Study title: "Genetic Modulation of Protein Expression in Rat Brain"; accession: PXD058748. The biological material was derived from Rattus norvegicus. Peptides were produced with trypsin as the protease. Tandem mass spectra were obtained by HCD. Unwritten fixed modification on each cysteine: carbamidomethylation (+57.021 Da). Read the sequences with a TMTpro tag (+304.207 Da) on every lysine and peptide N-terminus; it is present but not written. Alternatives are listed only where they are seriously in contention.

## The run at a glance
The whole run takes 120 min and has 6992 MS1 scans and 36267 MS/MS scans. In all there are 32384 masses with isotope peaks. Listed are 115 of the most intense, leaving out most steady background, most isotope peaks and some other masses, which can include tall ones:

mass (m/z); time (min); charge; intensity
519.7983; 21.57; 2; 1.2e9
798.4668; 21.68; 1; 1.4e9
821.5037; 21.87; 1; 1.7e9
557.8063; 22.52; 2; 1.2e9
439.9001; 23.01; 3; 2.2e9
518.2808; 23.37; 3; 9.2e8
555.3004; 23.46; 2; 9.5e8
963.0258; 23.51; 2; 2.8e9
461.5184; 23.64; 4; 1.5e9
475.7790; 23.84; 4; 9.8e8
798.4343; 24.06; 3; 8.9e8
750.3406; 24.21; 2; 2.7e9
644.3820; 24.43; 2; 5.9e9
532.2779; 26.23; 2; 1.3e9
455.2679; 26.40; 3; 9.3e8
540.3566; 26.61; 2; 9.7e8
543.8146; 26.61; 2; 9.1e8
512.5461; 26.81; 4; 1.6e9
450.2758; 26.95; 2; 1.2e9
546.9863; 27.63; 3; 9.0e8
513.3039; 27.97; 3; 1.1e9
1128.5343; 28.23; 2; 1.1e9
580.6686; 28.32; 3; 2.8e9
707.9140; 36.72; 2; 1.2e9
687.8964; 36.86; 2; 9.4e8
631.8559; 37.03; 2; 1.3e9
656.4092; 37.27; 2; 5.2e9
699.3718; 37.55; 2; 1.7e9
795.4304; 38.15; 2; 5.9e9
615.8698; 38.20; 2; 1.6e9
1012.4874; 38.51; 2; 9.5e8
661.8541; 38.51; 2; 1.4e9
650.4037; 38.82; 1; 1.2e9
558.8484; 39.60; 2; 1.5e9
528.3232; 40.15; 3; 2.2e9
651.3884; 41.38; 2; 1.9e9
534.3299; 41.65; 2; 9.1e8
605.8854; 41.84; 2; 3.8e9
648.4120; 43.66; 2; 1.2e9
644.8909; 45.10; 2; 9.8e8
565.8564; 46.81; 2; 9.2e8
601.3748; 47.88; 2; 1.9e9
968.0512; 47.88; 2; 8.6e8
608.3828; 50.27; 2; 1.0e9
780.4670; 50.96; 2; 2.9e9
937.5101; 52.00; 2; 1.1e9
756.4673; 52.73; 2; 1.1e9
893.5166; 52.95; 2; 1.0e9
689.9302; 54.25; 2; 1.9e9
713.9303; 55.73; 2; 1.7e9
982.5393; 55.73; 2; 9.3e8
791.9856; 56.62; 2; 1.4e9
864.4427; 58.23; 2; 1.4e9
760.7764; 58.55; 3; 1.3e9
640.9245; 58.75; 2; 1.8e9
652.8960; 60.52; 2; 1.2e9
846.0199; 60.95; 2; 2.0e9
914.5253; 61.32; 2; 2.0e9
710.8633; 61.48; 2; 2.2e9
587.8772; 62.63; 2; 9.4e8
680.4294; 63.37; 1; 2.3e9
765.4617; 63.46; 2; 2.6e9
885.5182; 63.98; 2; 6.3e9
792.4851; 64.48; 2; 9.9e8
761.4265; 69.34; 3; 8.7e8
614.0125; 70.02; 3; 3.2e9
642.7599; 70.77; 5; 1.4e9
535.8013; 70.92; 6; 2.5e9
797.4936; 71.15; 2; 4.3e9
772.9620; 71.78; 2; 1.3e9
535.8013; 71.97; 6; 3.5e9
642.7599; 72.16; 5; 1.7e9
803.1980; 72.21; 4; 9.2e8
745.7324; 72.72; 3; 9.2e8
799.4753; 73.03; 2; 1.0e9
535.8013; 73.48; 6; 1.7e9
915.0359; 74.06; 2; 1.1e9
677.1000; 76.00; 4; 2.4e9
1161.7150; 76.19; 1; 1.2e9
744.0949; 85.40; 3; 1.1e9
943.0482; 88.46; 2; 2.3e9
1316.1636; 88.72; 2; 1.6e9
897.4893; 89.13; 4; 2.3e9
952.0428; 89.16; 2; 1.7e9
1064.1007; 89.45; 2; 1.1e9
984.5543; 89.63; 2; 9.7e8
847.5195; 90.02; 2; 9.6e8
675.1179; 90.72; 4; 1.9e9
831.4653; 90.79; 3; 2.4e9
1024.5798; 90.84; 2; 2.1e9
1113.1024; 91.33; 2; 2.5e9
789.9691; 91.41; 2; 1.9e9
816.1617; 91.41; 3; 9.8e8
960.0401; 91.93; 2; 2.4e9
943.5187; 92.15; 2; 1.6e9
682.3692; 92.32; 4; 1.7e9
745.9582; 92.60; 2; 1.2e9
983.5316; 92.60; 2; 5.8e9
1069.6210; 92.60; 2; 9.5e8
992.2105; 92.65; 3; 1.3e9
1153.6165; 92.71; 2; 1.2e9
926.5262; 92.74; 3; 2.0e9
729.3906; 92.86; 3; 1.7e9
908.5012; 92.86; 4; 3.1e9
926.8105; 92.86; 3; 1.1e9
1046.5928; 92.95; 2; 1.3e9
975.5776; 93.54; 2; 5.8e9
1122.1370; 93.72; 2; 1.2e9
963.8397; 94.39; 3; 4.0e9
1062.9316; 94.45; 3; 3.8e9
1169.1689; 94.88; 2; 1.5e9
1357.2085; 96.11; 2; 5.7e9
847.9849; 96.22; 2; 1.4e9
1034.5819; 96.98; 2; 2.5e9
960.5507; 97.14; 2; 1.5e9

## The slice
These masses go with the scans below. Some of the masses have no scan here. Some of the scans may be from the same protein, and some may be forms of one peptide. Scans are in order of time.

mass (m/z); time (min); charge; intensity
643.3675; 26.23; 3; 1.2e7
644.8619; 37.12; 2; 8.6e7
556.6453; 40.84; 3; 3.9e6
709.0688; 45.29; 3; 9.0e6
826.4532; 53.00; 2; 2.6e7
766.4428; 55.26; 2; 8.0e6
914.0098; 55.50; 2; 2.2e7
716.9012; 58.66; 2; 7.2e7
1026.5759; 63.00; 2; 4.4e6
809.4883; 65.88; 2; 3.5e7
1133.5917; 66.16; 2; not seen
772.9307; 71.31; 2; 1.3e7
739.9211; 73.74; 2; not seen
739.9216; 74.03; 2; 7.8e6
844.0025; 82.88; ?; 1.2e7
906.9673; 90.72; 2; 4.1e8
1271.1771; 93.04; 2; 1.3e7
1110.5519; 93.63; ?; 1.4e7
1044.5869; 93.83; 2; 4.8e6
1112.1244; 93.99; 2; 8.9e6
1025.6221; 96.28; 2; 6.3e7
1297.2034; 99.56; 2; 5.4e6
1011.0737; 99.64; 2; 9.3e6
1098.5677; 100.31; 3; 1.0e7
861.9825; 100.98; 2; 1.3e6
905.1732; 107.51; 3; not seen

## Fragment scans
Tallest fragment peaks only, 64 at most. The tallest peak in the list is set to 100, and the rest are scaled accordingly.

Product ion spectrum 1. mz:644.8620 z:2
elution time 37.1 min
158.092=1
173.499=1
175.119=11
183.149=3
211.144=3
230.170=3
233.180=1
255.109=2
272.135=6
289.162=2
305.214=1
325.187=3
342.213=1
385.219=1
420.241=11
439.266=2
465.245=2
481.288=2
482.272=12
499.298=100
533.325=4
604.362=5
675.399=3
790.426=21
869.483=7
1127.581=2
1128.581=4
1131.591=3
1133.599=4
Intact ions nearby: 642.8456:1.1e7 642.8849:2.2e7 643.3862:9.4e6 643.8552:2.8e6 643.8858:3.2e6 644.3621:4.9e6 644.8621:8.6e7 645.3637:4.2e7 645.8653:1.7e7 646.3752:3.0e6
What each peak is:
y1-NH3 158.092
y1 175.119
int PL-CO 183.149
int PL 211.144
y2-NH3 272.135
y2 289.162
intact tag 305.214
int PLN 325.187
y3-NH3 385.219
b1 420.241
y4-H2O 481.288
y4-NH3 482.272
y4 499.298
b2 533.325
b3 604.362
b4 675.399
b5 790.426
y8 869.483
Leading candidate: DLAADPLNR (almost certain)

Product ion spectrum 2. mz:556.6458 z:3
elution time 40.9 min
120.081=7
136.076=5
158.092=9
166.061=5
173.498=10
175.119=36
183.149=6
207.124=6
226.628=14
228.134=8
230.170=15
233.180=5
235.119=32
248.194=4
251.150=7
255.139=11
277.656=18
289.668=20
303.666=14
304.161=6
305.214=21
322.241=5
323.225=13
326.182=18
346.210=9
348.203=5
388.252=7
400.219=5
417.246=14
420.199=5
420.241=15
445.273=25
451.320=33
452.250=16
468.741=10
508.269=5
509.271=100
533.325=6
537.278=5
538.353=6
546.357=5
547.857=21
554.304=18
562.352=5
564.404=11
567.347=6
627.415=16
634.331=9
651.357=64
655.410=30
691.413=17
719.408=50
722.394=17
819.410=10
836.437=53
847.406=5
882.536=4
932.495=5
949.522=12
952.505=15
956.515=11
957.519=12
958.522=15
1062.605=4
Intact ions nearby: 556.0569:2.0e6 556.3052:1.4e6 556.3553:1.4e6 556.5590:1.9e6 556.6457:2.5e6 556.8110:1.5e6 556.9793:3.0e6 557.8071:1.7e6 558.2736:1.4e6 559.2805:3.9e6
What each peak is:
y1-NH3 158.092
y1 175.119
int PH-CO 207.124
int IN 228.134
int PH 235.119
int HL 251.150
y4++ 277.656
y2 304.161
intact tag 305.214
y5++ 326.182
int PHL 348.203
y3-NH3 400.219
y3 417.246
int NAPH 420.199
b2-CH4SO 445.273
b1 452.250
b2 509.271
y4-NH3 537.278
y4 554.304
y5-NH3 634.331
y5 651.357
b4-CH4SO 655.410
a4 691.413
b4 719.408
y6 722.394
y7-NH3 819.410
y7 836.437
b6-CH4SO 882.536
y8-NH3 932.495
y8 949.522
y9 1062.605
Leading candidate: M[+15.9949]GPLINAPHLER (almost certain)

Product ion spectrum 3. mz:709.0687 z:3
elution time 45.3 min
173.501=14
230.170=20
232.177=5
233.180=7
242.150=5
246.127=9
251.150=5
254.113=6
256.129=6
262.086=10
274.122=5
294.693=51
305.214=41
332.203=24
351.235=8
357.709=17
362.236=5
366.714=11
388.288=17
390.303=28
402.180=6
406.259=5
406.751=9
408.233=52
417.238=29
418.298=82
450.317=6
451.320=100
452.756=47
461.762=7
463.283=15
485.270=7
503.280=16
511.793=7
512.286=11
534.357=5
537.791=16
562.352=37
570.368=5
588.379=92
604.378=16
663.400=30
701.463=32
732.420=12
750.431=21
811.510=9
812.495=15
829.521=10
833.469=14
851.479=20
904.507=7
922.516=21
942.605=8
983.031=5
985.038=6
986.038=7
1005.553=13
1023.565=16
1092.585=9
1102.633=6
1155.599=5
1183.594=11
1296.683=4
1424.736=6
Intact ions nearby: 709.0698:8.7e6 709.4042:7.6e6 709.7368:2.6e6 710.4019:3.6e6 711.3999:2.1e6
What each peak is:
int IQ 242.150
int CI-CO 246.127
int LH 251.150
int TC 262.086
int CI 274.122
y2++ 294.693
intact tag 305.214
y3++ 351.235
b1 362.236
int CIQ 402.180
y4-NH3++ 406.751
y1 451.320
b2 463.283
a3 534.357
b3 562.352
y2-H2O 570.368
y2 588.379
b4 663.400
y3 701.463
b5-H2O 732.420
b5 750.431
y4-H2O 811.510
y4-NH3 812.495
y4 829.521
b6-H2O 833.469
b6 851.479
b7-H2O 904.507
b7 922.516
y5 942.605
b8-H2O 1005.553
b8 1023.565
y6 1102.633
a9 1155.599
b9 1183.594
b10 1296.683
b11 1424.736
Leading candidate: GTVTSTATCIQLHK (almost certain)

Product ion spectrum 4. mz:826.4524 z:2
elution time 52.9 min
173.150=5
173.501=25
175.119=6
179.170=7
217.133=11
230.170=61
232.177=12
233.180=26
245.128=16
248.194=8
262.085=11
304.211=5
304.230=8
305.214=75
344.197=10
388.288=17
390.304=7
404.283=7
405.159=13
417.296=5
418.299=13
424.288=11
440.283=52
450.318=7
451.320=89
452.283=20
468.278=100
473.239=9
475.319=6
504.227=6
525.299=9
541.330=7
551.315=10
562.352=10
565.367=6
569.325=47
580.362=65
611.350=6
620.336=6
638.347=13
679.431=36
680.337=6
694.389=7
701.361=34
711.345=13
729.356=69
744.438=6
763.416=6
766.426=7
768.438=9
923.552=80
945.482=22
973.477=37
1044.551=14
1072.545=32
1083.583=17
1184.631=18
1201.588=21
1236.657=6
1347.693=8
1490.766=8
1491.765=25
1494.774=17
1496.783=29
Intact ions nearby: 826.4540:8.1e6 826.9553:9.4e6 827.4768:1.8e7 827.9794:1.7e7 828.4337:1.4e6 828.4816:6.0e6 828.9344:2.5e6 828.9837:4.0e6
What each peak is:
int PF-CO 217.133
int PF 245.128
int TC 262.085
intact tag 305.214
int PFV 344.197
int CPF 405.159
a1 440.283
y1 451.320
b1 468.278
int PFVE 473.239
int CPFV 504.227
a2 541.330
b2-H2O 551.315
y2-H2O 562.352
b2 569.325
y2 580.362
y3 679.431
a3 701.361
b3-H2O 711.345
b3 729.356
y5 923.552
a5 945.482
b5 973.477
a6 1044.551
b6 1072.545
y6 1083.583
y7 1184.631
b7 1201.588
Leading candidate: YTCPFVEK (almost certain)

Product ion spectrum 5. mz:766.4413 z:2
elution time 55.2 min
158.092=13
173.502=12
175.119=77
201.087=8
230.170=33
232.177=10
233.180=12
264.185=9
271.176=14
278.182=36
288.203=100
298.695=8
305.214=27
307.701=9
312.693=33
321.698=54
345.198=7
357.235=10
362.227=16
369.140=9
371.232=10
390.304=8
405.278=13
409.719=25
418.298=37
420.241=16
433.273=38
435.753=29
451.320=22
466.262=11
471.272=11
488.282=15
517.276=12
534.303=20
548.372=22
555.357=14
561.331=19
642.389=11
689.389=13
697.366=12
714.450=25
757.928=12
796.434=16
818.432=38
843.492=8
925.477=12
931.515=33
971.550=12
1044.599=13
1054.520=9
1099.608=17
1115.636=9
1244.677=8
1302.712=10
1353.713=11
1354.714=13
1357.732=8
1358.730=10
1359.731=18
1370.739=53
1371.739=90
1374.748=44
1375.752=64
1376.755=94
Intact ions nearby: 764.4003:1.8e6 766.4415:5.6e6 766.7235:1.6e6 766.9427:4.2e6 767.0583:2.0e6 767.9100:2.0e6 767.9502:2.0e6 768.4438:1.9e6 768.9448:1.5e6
What each peak is:
y1-NH3 158.092
y1 175.119
y2-NH3 271.176
y2 288.203
intact tag 305.214
a1 405.278
b1 433.273
y4 488.282
b2 561.331
b3 689.389
y6 714.450
p-NH3++ 757.928
b4 818.432
y7 843.492
b5 931.515
y8 971.550
b6 1044.599
y9 1099.608
b7 1115.636
b8 1244.677
Leading candidate: QQQELIAELR (almost certain)

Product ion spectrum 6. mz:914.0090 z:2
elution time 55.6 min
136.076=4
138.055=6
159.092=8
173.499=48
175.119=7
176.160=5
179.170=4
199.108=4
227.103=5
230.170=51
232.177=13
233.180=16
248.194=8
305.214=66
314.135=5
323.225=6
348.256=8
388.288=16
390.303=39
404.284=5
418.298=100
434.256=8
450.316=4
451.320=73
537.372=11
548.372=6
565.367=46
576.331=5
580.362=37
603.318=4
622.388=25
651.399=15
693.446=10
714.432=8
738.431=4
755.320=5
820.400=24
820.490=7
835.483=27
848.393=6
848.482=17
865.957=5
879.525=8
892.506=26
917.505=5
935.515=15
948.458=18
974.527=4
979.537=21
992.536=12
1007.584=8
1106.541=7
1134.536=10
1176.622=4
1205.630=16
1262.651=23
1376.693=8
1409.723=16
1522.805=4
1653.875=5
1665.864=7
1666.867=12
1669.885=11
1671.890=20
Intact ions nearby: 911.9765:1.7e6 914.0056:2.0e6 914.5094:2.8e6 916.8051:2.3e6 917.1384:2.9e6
What each peak is:
int PE-CO 199.108
int PE 227.103
intact tag 305.214
int PES 314.135
a1 390.303
b1 418.298
y1 451.320
a2 537.372
b2 565.367
y2 580.362
y9++ 603.318
b3 622.388
y3 651.399
y4 738.431
a5 820.490
y5 835.483
b5 848.482
y6 892.506
b6-H2O 917.505
b6 935.515
b7-H2O 974.527
y7 979.537
b7 992.536
b9 1176.622
y9 1205.630
y10 1262.651
b11 1376.693
y11 1409.723
Leading candidate: LFGPESGPSAEK (almost certain)

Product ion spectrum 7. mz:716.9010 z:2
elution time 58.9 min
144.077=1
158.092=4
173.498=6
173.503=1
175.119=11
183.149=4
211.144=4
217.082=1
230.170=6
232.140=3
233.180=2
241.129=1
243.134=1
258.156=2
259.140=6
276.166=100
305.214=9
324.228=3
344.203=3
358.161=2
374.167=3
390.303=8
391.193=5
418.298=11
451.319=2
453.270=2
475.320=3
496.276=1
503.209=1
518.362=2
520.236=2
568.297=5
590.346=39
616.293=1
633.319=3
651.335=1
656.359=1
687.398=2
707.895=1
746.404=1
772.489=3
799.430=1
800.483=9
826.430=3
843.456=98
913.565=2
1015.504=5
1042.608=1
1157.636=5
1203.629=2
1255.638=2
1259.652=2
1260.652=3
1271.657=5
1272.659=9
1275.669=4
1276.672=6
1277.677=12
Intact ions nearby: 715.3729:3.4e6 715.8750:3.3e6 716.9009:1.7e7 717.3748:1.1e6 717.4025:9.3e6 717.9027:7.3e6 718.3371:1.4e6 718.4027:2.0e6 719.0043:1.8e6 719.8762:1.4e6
What each peak is:
y1-NH3 158.092
y1 175.119
int PL-CO 183.149
int PL 211.144
int DT 217.082
int LE 243.134
y2-H2O 258.156
y2-NH3 259.140
y2 276.166
intact tag 305.214
int PLL 324.228
int LED 358.161
y3-NH3 374.167
a1 390.303
y3 391.193
b1 418.298
int PLLE 453.270
b2 475.320
y4-NH3 503.209
y4 520.236
int PLLED 568.297
b3 590.346
y5-NH3 616.293
y5 633.319
b4 687.398
p-H2O++ 707.895
y6 746.404
a5 772.489
b5 800.483
y7-NH3 826.430
y7 843.456
b6 913.565
y9 1015.504
b7 1042.608
b8 1157.636
Leading candidate: IGDPLLEDTR (almost certain)

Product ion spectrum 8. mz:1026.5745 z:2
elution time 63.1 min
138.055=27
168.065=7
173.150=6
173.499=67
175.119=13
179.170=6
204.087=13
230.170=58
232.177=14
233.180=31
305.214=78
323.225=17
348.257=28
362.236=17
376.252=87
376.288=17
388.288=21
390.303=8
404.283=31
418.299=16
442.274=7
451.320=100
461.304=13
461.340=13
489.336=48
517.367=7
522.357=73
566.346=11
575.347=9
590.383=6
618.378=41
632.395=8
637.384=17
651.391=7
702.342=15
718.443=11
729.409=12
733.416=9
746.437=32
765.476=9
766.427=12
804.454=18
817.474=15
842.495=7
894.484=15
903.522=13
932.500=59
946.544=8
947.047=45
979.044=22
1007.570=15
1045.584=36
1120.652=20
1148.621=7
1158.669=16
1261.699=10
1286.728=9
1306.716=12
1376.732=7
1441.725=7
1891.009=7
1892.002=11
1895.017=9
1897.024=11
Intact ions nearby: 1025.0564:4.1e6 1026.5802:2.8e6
What each peak is:
intact tag 305.214
a1 348.257
b1 376.252
y1 451.320
a2 461.340
b2 489.336
y2 522.357
a3 590.383
b3 618.378
y3 637.384
a4 718.443
b4-NH3 729.409
b4 746.437
y4 766.427
b5 817.474
y5 894.484
b6 932.500
y6 1007.570
b7 1045.584
y7 1120.652
b8 1158.669
b9 1286.728
y9 1306.716
Leading candidate: AIEQADLLQEDAK (almost certain)

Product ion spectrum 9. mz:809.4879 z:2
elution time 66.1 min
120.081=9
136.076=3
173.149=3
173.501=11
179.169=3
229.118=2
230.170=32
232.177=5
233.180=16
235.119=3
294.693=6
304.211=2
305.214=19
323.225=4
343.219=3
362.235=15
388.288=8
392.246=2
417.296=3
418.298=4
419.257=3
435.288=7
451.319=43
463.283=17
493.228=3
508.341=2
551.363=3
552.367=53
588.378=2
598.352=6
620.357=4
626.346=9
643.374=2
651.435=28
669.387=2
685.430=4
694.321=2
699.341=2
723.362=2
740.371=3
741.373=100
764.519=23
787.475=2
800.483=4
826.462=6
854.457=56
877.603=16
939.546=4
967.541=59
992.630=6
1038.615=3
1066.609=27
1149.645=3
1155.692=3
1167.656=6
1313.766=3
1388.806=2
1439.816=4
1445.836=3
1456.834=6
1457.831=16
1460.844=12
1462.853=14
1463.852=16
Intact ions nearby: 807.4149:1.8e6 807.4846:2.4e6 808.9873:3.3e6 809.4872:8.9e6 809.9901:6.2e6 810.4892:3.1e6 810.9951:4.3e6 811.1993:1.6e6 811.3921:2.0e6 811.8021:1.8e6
What each peak is:
immonium Y 136.076
int DI 229.118
intact tag 305.214
b1 362.235
a2 435.288
y1 451.319
b2 463.283
int TYDI 493.228
y2 552.367
a3 598.352
y8-NH3++ 620.357
b3 626.346
y3 651.435
b4-H2O 723.362
b4 741.373
y4 764.519
p-H2O++ 800.483
a5 826.462
b5 854.457
y5 877.603
a6 939.546
b6 967.541
y6 992.630
a7 1038.615
b7 1066.609
b8-H2O 1149.645
y7 1155.692
b8 1167.656
Leading candidate: GTYDILVTK (almost certain)

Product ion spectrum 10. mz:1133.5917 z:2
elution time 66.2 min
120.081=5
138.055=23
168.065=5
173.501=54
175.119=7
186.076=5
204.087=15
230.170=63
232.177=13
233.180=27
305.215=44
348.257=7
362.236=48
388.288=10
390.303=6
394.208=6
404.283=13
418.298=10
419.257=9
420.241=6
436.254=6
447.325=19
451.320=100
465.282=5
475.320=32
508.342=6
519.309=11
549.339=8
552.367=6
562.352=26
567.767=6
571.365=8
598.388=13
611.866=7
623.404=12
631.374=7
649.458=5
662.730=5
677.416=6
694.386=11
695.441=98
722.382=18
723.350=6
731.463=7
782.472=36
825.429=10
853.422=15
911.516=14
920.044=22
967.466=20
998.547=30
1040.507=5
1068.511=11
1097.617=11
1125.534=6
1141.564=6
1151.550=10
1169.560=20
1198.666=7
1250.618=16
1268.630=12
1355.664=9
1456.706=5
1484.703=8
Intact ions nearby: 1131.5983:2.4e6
What each peak is:
immonium F 120.081
intact tag 305.215
b1 362.236
a2 447.325
y1 451.320
b2 475.320
b3 562.352
y2 598.388
a4 694.386
y3 695.441
b4 722.382
y4 782.472
a5 825.429
b5 853.422
y5 911.516
b6 967.466
y6 998.547
b7 1068.511
y7 1097.617
a8 1141.564
b8-H2O 1151.550
b8 1169.560
y8 1198.666
b9-H2O 1250.618
b9 1268.630
b10 1355.664
a11 1456.706
b11 1484.703
Leading candidate: GISCMNTTVSESPFK (almost certain)

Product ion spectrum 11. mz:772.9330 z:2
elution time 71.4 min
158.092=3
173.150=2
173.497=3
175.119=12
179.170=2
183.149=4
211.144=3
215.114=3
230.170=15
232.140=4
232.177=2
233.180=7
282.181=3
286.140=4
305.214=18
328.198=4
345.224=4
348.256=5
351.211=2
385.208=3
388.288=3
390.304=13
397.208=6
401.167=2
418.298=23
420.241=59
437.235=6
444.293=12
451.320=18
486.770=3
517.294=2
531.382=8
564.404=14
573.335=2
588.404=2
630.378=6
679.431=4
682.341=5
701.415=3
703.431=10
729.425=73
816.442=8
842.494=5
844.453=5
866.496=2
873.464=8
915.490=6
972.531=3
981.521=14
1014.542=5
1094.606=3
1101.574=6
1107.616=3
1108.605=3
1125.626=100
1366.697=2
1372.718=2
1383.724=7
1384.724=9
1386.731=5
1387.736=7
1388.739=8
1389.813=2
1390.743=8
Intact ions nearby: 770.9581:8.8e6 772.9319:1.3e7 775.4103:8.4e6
What each peak is:
y1-NH3 158.092
y1 175.119
int PL-CO 183.149
int PL 211.144
y2-NH3 215.114
y2 232.140
int PLA 282.181
int GVE 286.140
intact tag 305.214
y3-NH3 328.198
y3 345.224
int GVEV 385.208
int PLAD 397.208
int DGVE 401.167
b1 420.241
y4 444.293
b2 517.294
y5 573.335
b3 630.378
b4 701.415
y7 729.425
b5 816.442
y8 844.453
b6 873.464
y9 915.490
b7 972.531
b8 1101.574
y11-H2O 1107.616
y11-NH3 1108.605
y11 1125.626
Leading candidate: DPLADGVEVLGR (almost certain)
Probably co-isolated: ILGDYDIK, 2+, precursor 772.96. Ions: y1 451.320, b2 531.382, y2 564.404, b3 588.404, y3 679.431, b4 703.431, y4 842.494, b5 866.496, b6 981.521, y6 1014.542, b7 1094.606

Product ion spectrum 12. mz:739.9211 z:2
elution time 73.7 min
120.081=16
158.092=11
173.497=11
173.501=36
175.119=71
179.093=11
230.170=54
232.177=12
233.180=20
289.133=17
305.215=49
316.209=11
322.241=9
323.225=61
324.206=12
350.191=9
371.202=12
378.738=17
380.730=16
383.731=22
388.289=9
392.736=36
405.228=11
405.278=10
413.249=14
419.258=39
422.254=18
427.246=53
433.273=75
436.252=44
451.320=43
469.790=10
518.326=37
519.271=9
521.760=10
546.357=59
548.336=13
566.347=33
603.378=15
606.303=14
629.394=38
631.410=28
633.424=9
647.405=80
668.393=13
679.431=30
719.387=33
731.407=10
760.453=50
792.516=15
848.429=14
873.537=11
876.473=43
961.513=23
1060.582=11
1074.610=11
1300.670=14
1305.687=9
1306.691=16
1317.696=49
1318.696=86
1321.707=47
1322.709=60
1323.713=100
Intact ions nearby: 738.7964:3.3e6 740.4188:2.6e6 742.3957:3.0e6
What each peak is:
y1-NH3 158.092
y1 175.119
y2-NH3 289.133
intact tag 305.215
y3 405.228
b1 419.258
b2 518.326
y4 519.271
y5 606.303
b3 631.410
y6 719.387
p-NH3++ 731.407
b4 760.453
y7 848.429
b5 873.537
y8 961.513
y9 1060.582
b7 1074.610
Leading candidate: NVLELSNVMR (almost certain)

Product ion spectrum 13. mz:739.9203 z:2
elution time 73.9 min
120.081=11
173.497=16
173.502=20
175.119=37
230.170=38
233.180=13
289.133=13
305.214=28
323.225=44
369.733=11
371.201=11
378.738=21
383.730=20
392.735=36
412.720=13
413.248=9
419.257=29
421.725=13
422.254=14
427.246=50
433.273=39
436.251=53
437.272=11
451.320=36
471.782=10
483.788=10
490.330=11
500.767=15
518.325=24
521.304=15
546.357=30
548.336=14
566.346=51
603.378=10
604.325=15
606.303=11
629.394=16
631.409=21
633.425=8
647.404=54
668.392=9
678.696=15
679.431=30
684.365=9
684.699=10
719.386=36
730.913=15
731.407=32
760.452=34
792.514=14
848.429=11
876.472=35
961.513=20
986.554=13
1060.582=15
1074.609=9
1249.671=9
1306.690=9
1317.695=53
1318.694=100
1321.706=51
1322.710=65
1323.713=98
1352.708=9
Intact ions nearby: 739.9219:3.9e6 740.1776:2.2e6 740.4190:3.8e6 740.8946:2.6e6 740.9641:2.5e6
The same precursor as scan 12 and at about the same time. The peaks in common include that scan's b4, b7, y1, y5, y6, y7, y8 and y9.
What each peak is:
y1 175.119
y2-NH3 289.133
intact tag 305.214
b1 419.257
a2 490.330
b2 518.325
y5 606.303
b3 631.409
y6 719.386
p-H2O++ 730.913
p-NH3++ 731.407
b4 760.452
y7 848.429
y8 961.513
y9 1060.582
b7 1074.609
Leading candidate: NVLELSNVMR (almost certain)

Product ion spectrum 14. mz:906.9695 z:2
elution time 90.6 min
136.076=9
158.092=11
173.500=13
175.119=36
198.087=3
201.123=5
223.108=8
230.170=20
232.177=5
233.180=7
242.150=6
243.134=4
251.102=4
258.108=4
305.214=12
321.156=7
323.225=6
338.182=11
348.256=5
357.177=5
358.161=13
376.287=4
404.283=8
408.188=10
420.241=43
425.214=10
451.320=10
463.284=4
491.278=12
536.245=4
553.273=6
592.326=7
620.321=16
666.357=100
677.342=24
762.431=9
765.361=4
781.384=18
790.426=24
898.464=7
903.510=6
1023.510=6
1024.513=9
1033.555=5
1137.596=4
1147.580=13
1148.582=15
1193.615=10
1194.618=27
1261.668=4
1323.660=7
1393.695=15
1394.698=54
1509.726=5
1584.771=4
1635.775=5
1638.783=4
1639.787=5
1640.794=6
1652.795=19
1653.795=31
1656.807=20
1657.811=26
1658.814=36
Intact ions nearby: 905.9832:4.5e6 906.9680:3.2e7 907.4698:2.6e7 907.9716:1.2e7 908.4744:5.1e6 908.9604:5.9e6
What each peak is:
immonium Y 136.076
y1-NH3 158.092
y1 175.119
int SY-CO 223.108
int LQ 242.150
int LE 243.134
int SY 251.102
int AEG 258.108
intact tag 305.214
y2-NH3 321.156
y2 338.182
int DLQ 357.177
int LED 358.161
y3-NH3 408.188
b1 420.241
y3 425.214
a2 463.284
b2 491.278
y4-NH3 536.245
y4 553.273
a3 592.326
b3 620.321
y5 666.357
b4 677.342
a5 762.431
y6 781.384
b5 790.426
b6 903.510
y8 1023.510
b8 1147.580
b8 isotope 1148.582
y10 1193.615
y12 1393.695
Leading candidate: DAEGILEDLQSYR (almost certain)

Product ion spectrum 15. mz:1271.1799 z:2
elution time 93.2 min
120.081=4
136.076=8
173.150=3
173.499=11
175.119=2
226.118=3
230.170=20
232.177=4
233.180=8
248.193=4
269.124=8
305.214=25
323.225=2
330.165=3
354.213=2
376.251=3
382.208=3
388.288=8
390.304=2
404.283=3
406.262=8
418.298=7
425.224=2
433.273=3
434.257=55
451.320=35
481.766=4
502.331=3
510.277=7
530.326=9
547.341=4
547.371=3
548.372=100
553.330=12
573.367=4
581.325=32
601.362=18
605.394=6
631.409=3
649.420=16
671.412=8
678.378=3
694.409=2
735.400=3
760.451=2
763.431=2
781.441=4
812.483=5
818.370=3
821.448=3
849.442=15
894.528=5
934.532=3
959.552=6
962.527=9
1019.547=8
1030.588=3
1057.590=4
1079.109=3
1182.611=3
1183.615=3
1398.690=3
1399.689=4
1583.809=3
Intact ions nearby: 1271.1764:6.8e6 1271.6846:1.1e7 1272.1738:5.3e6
What each peak is:
immonium F 120.081
immonium Y 136.076
int PGN 269.124
intact tag 305.214
int SEL 330.165
int PGNL 382.208
a1 406.262
b1 434.257
y1 451.320
y2 548.372
a2 553.330
b2 581.325
y3-H2O 631.409
y3 649.420
b3 678.378
b4 735.400
y4 812.483
a5 821.448
b5 849.442
a6 934.532
y5 959.552
b6 962.527
b7 1019.547
y6 1030.588
b8 1182.611
b8 isotope 1183.615
b10 1398.690
b10 isotope 1399.689
Leading candidate: EFPGNLGYSELAFYTPK (almost certain)

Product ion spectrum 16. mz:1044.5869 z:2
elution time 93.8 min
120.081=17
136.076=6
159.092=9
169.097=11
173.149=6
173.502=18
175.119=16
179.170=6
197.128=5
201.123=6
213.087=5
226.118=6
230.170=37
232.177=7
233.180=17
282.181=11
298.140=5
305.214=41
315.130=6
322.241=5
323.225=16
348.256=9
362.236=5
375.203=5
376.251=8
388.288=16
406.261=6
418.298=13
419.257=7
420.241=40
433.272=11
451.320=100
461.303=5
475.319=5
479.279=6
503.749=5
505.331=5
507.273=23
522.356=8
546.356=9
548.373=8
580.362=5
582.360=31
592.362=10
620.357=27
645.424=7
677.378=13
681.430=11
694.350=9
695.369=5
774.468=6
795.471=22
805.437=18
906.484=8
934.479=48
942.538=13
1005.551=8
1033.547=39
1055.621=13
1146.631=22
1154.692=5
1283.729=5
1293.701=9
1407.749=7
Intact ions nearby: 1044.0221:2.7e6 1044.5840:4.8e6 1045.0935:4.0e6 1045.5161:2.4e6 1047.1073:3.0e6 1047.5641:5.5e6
What each peak is:
immonium F 120.081
int SL 201.123
intact tag 305.214
int GQE 315.130
int LFN 375.203
b1 420.241
y1 451.320
a2 479.279
b2 507.273
y2 582.360
a3 592.362
b3 620.357
b4 677.378
y3 681.430
y4 795.471
b5 805.437
a6 906.484
b6 934.479
y5 942.538
a7 1005.551
b7 1033.547
y6 1055.621
b8 1146.631
y7 1154.692
y8 1283.729
b9 1293.701
b10 1407.749
Leading candidate: DSLGQEVLFNVMK (almost certain)

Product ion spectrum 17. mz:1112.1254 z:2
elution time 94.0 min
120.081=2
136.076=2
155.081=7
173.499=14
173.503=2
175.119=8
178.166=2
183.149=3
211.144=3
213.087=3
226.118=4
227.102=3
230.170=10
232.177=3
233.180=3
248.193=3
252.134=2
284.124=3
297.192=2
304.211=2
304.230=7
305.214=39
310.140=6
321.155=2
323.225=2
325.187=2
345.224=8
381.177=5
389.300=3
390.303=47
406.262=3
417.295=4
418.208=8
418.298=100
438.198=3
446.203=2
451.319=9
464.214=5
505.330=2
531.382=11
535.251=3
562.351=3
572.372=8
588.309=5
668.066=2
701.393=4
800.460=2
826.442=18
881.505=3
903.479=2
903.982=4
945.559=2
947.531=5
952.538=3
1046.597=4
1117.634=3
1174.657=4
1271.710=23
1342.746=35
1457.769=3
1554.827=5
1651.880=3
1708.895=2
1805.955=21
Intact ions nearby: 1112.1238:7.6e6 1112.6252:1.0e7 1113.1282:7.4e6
What each peak is:
immonium F 120.081
int PG 155.081
y1 175.119
int PD 213.087
int APG 226.118
int PGP 252.134
int PDA 284.124
intact tag 305.214
int PPD 310.140
int PGAV 325.187
y3 345.224
int PPDA 381.177
a1 390.303
b1 418.298
int PDAPG 438.198
int PGPPD 464.214
int PGPPDA 535.251
b3 572.372
y6 588.309
y7 701.393
y8 800.460
y17++ 826.442
b6 881.505
y19++ 903.479
y19++ isotope 903.982
y9 947.531
b7 952.538
y10 1046.597
y11 1117.634
y12 1174.657
y13 1271.710
y14 1342.746
y15 1457.769
y16 1554.827
y17 1651.880
y18 1708.895
y19 1805.955
Leading candidate: LPGPPDAPGAVFVLGGEGLR (almost certain)

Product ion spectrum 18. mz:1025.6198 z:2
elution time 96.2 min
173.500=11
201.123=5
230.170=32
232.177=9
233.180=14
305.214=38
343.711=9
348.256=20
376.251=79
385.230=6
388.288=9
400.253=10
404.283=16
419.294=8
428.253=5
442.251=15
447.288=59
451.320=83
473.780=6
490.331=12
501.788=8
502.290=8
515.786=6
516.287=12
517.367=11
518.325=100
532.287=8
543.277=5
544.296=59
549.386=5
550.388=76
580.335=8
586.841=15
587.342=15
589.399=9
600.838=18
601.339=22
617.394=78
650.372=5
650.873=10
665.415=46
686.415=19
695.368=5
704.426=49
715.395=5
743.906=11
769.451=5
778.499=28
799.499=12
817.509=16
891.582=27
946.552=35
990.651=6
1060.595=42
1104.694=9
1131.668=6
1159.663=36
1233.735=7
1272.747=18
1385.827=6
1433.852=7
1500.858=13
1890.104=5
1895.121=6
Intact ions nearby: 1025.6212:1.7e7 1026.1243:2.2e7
What each peak is:
int SL 201.123
intact tag 305.214
a1 348.256
b1 376.251
a2 419.294
b2 447.288
y1 451.320
a3 490.331
b3 518.325
y2 550.388
a4 589.399
b4 617.394
y3 665.415
b5-H2O 686.415
b5 704.426
y4 778.499
b6-H2O 799.499
b6 817.509
y5 891.582
b7 946.552
y6 990.651
b8 1060.595
y7 1104.694
a9 1131.668
b9 1159.663
y8 1233.735
b10 1272.747
b11 1385.827
y10 1433.852
b12 1500.858
Leading candidate: AAAVSLENVLLDVK (almost certain)

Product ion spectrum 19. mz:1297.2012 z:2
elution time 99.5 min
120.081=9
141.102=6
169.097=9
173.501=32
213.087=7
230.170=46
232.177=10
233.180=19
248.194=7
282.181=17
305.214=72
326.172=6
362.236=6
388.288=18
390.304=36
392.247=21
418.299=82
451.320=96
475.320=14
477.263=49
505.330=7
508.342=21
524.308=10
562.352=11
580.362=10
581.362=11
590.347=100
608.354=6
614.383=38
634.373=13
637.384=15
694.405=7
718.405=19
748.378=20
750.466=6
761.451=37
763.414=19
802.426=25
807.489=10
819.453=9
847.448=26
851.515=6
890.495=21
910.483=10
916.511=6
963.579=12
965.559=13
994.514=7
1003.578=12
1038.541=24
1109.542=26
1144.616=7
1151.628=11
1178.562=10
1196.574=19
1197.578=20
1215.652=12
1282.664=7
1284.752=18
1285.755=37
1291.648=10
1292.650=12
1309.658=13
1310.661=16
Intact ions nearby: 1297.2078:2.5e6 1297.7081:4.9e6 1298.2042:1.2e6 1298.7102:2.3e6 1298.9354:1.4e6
What each peak is:
immonium F 120.081
int PA-CO 141.102
int PA 169.097
int LPA 282.181
intact tag 305.214
a1 390.304
b1 418.299
y1 451.320
b2 475.320
int PALLE 524.308
a3 562.352
b3 590.347
y2 614.383
b4 718.405
y3 761.451
a5 819.453
b5 847.448
y4 890.495
b6 994.514
y5 1003.578
b7 1109.542
b8-H2O 1178.562
b8 1196.574
b8 isotope 1197.578
y8 1284.752
b9-H2O 1291.648
b9-H2O isotope 1292.650
b9 1309.658
b9 isotope 1310.661
Leading candidate: IGDQEFDSLPALLEFYK (almost certain)

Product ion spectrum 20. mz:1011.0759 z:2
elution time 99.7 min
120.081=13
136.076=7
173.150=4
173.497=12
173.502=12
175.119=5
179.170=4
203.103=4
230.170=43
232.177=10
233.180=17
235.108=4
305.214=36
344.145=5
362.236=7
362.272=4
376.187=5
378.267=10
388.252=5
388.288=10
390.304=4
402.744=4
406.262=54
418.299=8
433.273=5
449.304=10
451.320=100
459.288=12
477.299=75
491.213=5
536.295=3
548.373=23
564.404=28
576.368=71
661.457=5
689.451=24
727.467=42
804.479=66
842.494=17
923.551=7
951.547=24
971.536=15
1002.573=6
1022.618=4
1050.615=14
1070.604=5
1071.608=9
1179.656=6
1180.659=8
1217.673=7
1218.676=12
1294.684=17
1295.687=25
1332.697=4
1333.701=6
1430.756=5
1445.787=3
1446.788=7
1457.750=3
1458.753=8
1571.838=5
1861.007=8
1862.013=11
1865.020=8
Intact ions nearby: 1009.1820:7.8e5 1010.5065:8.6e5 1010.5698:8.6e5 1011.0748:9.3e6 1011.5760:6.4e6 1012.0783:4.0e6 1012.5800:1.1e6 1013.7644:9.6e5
What each peak is:
immonium F 120.081
immonium Y 136.076
intact tag 305.214
int VED 344.145
int LDF 376.187
a1 378.267
b1 406.262
a2 449.304
y1 451.320
b2-H2O 459.288
b2 477.299
int DFVE 491.213
a3 548.373
y2 564.404
b3 576.368
a4 661.457
b4 689.451
y3 727.467
b5 804.479
y4 842.494
a6 923.551
b6 951.547
y5 971.536
a7 1022.618
b7 1050.615
y6 1070.604
b8 1179.656
b8 isotope 1180.659
y7 1217.673
b9 1294.684
b9 isotope 1295.687
y8 1332.697
y8 isotope 1333.701
y9 1445.787
b10 1457.750
Leading candidate: TAVLDFVEDYLK (almost certain)

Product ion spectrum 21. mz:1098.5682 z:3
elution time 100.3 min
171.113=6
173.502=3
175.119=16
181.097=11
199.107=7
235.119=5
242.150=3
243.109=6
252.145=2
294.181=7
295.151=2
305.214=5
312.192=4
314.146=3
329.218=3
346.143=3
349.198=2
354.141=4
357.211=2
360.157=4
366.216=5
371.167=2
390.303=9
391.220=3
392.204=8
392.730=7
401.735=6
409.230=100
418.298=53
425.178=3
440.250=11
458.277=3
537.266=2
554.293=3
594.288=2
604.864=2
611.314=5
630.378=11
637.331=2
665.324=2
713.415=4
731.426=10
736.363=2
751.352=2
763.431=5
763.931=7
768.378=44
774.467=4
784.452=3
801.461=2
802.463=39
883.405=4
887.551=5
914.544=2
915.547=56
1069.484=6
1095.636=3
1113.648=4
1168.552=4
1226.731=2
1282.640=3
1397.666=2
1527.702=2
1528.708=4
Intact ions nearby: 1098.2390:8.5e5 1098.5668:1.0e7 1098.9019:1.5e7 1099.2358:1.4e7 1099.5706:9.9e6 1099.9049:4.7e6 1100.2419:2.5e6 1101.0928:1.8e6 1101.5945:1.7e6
What each peak is:
int AV 171.113
y1 175.119
int PT-H2O 181.097
int PT 199.107
int PH 235.119
int LQ 242.150
int QN 243.109
int LPT-H2O 294.181
y2-NH3 295.151
intact tag 305.214
int LPT 312.192
int NGAA 314.146
int VMD 346.143
int MDL 360.157
int QNGA 371.167
a1 390.303
y3-H2O 391.220
y3-NH3 392.204
y3 409.230
b1 418.298
int PTLQ 440.250
int PTLQN 554.293
int PTLQNG 611.314
b3 630.378
b4-H2O 713.415
b4 731.426
y6-NH3 751.352
y6 768.378
a5 774.467
b5-H2O 784.452
b5 802.463
y7 883.405
a6 887.551
b6 915.547
y8 1069.484
b8-H2O 1095.636
b8 1113.648
y9 1168.552
b9 1226.731
y12 1527.702
y12 isotope 1528.708
Leading candidate: LPDTALPTLQNGAAVMDLVWDPFDPHR (almost certain)

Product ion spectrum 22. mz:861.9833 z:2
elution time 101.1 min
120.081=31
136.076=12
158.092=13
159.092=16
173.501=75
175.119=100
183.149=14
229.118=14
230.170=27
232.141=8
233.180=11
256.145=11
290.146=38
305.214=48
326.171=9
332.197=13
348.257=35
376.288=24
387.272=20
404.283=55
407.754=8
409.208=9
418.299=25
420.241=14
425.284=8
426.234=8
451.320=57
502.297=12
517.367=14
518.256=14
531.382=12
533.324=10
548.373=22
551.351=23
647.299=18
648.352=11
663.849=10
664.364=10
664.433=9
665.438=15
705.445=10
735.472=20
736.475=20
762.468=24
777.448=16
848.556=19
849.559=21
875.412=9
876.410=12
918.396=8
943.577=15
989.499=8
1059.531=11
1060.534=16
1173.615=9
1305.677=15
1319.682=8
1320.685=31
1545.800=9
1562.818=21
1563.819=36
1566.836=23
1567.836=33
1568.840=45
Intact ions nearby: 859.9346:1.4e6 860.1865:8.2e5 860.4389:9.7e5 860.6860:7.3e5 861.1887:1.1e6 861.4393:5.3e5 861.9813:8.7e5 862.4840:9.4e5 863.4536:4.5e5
What each peak is:
immonium F 120.081
y1-NH3 158.092
y1 175.119
y2 290.146
intact tag 305.214
int FLA 332.197
a1 376.288
b1 404.283
y4 518.256
b2 551.351
y5 647.299
b3 664.433
b4 735.472
b5 848.556
b5 isotope 849.559
y7 875.412
y9 1059.531
y11 1319.682
Leading candidate: VFLALVEEVEDR (almost certain)
Probably co-isolated: DLMLWMEDVIR, 2+, precursor 862.95. Ions: y3 387.272, y4 502.297, b2 533.324, b3 664.364, b4 777.448, y10 1305.677

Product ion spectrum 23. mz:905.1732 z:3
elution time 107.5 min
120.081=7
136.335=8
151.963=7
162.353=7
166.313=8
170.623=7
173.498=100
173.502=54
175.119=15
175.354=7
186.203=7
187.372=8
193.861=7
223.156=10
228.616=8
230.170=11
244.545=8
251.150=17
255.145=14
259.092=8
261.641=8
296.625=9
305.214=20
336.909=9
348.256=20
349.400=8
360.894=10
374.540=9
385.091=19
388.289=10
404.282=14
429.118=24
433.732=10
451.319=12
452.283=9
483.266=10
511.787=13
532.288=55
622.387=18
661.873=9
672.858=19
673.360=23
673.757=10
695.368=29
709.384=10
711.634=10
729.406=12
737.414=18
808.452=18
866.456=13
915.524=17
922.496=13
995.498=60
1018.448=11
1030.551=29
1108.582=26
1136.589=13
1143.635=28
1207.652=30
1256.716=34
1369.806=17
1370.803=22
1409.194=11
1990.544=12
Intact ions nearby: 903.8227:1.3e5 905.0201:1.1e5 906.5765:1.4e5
What each peak is:
immonium F 120.081
y1 175.119
intact tag 305.214
b1 452.283
b3 622.387
b9++ 672.858
b9++ isotope 673.360
b10++ 729.406
b4 737.414
b5 866.456
y9 915.524
b6 995.498
y10 1030.551
b7 1108.582
y11 1143.635
b8 1207.652
y12 1256.716
y13 1369.806
y13 isotope 1370.803
Leading candidate: FVADEELVHLLLDEVVASAALR (almost certain)

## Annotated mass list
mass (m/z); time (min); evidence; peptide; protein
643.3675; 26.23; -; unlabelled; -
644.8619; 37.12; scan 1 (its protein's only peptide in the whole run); DLAADPLNR; Armc1 (rests on one peptide)
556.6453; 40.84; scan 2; M[+15.9949]GPLINAPHLER; Aldh9a1
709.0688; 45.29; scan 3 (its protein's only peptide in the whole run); GTVTSTATCIQLHK; Dip2a (rests on one peptide)
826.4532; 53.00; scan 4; YTCPFVEK; Pitpnm1
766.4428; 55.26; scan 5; QQQELIAELR; Fmnl2
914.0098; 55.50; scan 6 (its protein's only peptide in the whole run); LFGPESGPSAEK; Fundc2 (rests on one peptide)
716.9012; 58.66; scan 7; IGDPLLEDTR; Aldh9a1
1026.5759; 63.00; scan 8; AIEQADLLQEDAK; Ap1s2
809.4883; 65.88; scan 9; GTYDILVTK; Prkar2a
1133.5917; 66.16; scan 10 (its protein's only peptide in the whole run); GISCMNTTVSESPFK; Ppa1 (rests on one peptide)
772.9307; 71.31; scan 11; DPLADGVEVLGR; Pitpnm1
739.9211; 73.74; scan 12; NVLELSNVMR; Ptprf
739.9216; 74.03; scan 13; NVLELSNVMR; Ptprf
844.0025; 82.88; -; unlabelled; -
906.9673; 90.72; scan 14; DAEGILEDLQSYR; Cyrib
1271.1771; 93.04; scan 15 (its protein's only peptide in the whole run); EFPGNLGYSELAFYTPK; Vps18 (rests on one peptide)
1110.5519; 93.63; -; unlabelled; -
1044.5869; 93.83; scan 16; DSLGQEVLFNVMK; Evi5l
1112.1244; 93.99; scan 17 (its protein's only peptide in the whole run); LPGPPDAPGAVFVLGGEGLR; Pdxp (rests on one peptide)
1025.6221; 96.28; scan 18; AAAVSLENVLLDVK; Fmnl2
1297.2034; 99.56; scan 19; IGDQEFDSLPALLEFYK; Crk
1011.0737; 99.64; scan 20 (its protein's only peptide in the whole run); TAVLDFVEDYLK; Stx18 (rests on one peptide)
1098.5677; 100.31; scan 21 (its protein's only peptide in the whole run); LPDTALPTLQNGAAVMDLVWDPFDPHR; Coro7 (rests on one peptide)
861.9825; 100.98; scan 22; VFLALVEEVEDR; Unc45a
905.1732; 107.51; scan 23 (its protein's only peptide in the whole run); FVADEELVHLLLDEVVASAALR; Vps51 (rests on one peptide)

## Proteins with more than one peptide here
- Scans 2 and 7: 2 peptides of 4-trimethylaminobutyraldehyde dehydrogenase (Aldh9a1, Q9JLJ3). These scans cover residues 317-338 of its 494 residues.
- Scans 4 and 11: 2 peptides of Membrane-associated phosphatidylinositol transfer protein 1 (Pitpnm1, Q5U2N3). These scans cover residues 99-106 and 608-619 of its 1242 residues.
- Scans 5 and 18: 2 peptides of Formin-like 2 (Fmnl2, A0ABK0LBX3). These scans cover residues 897-910 and 1030-1039 of its 1098 residues.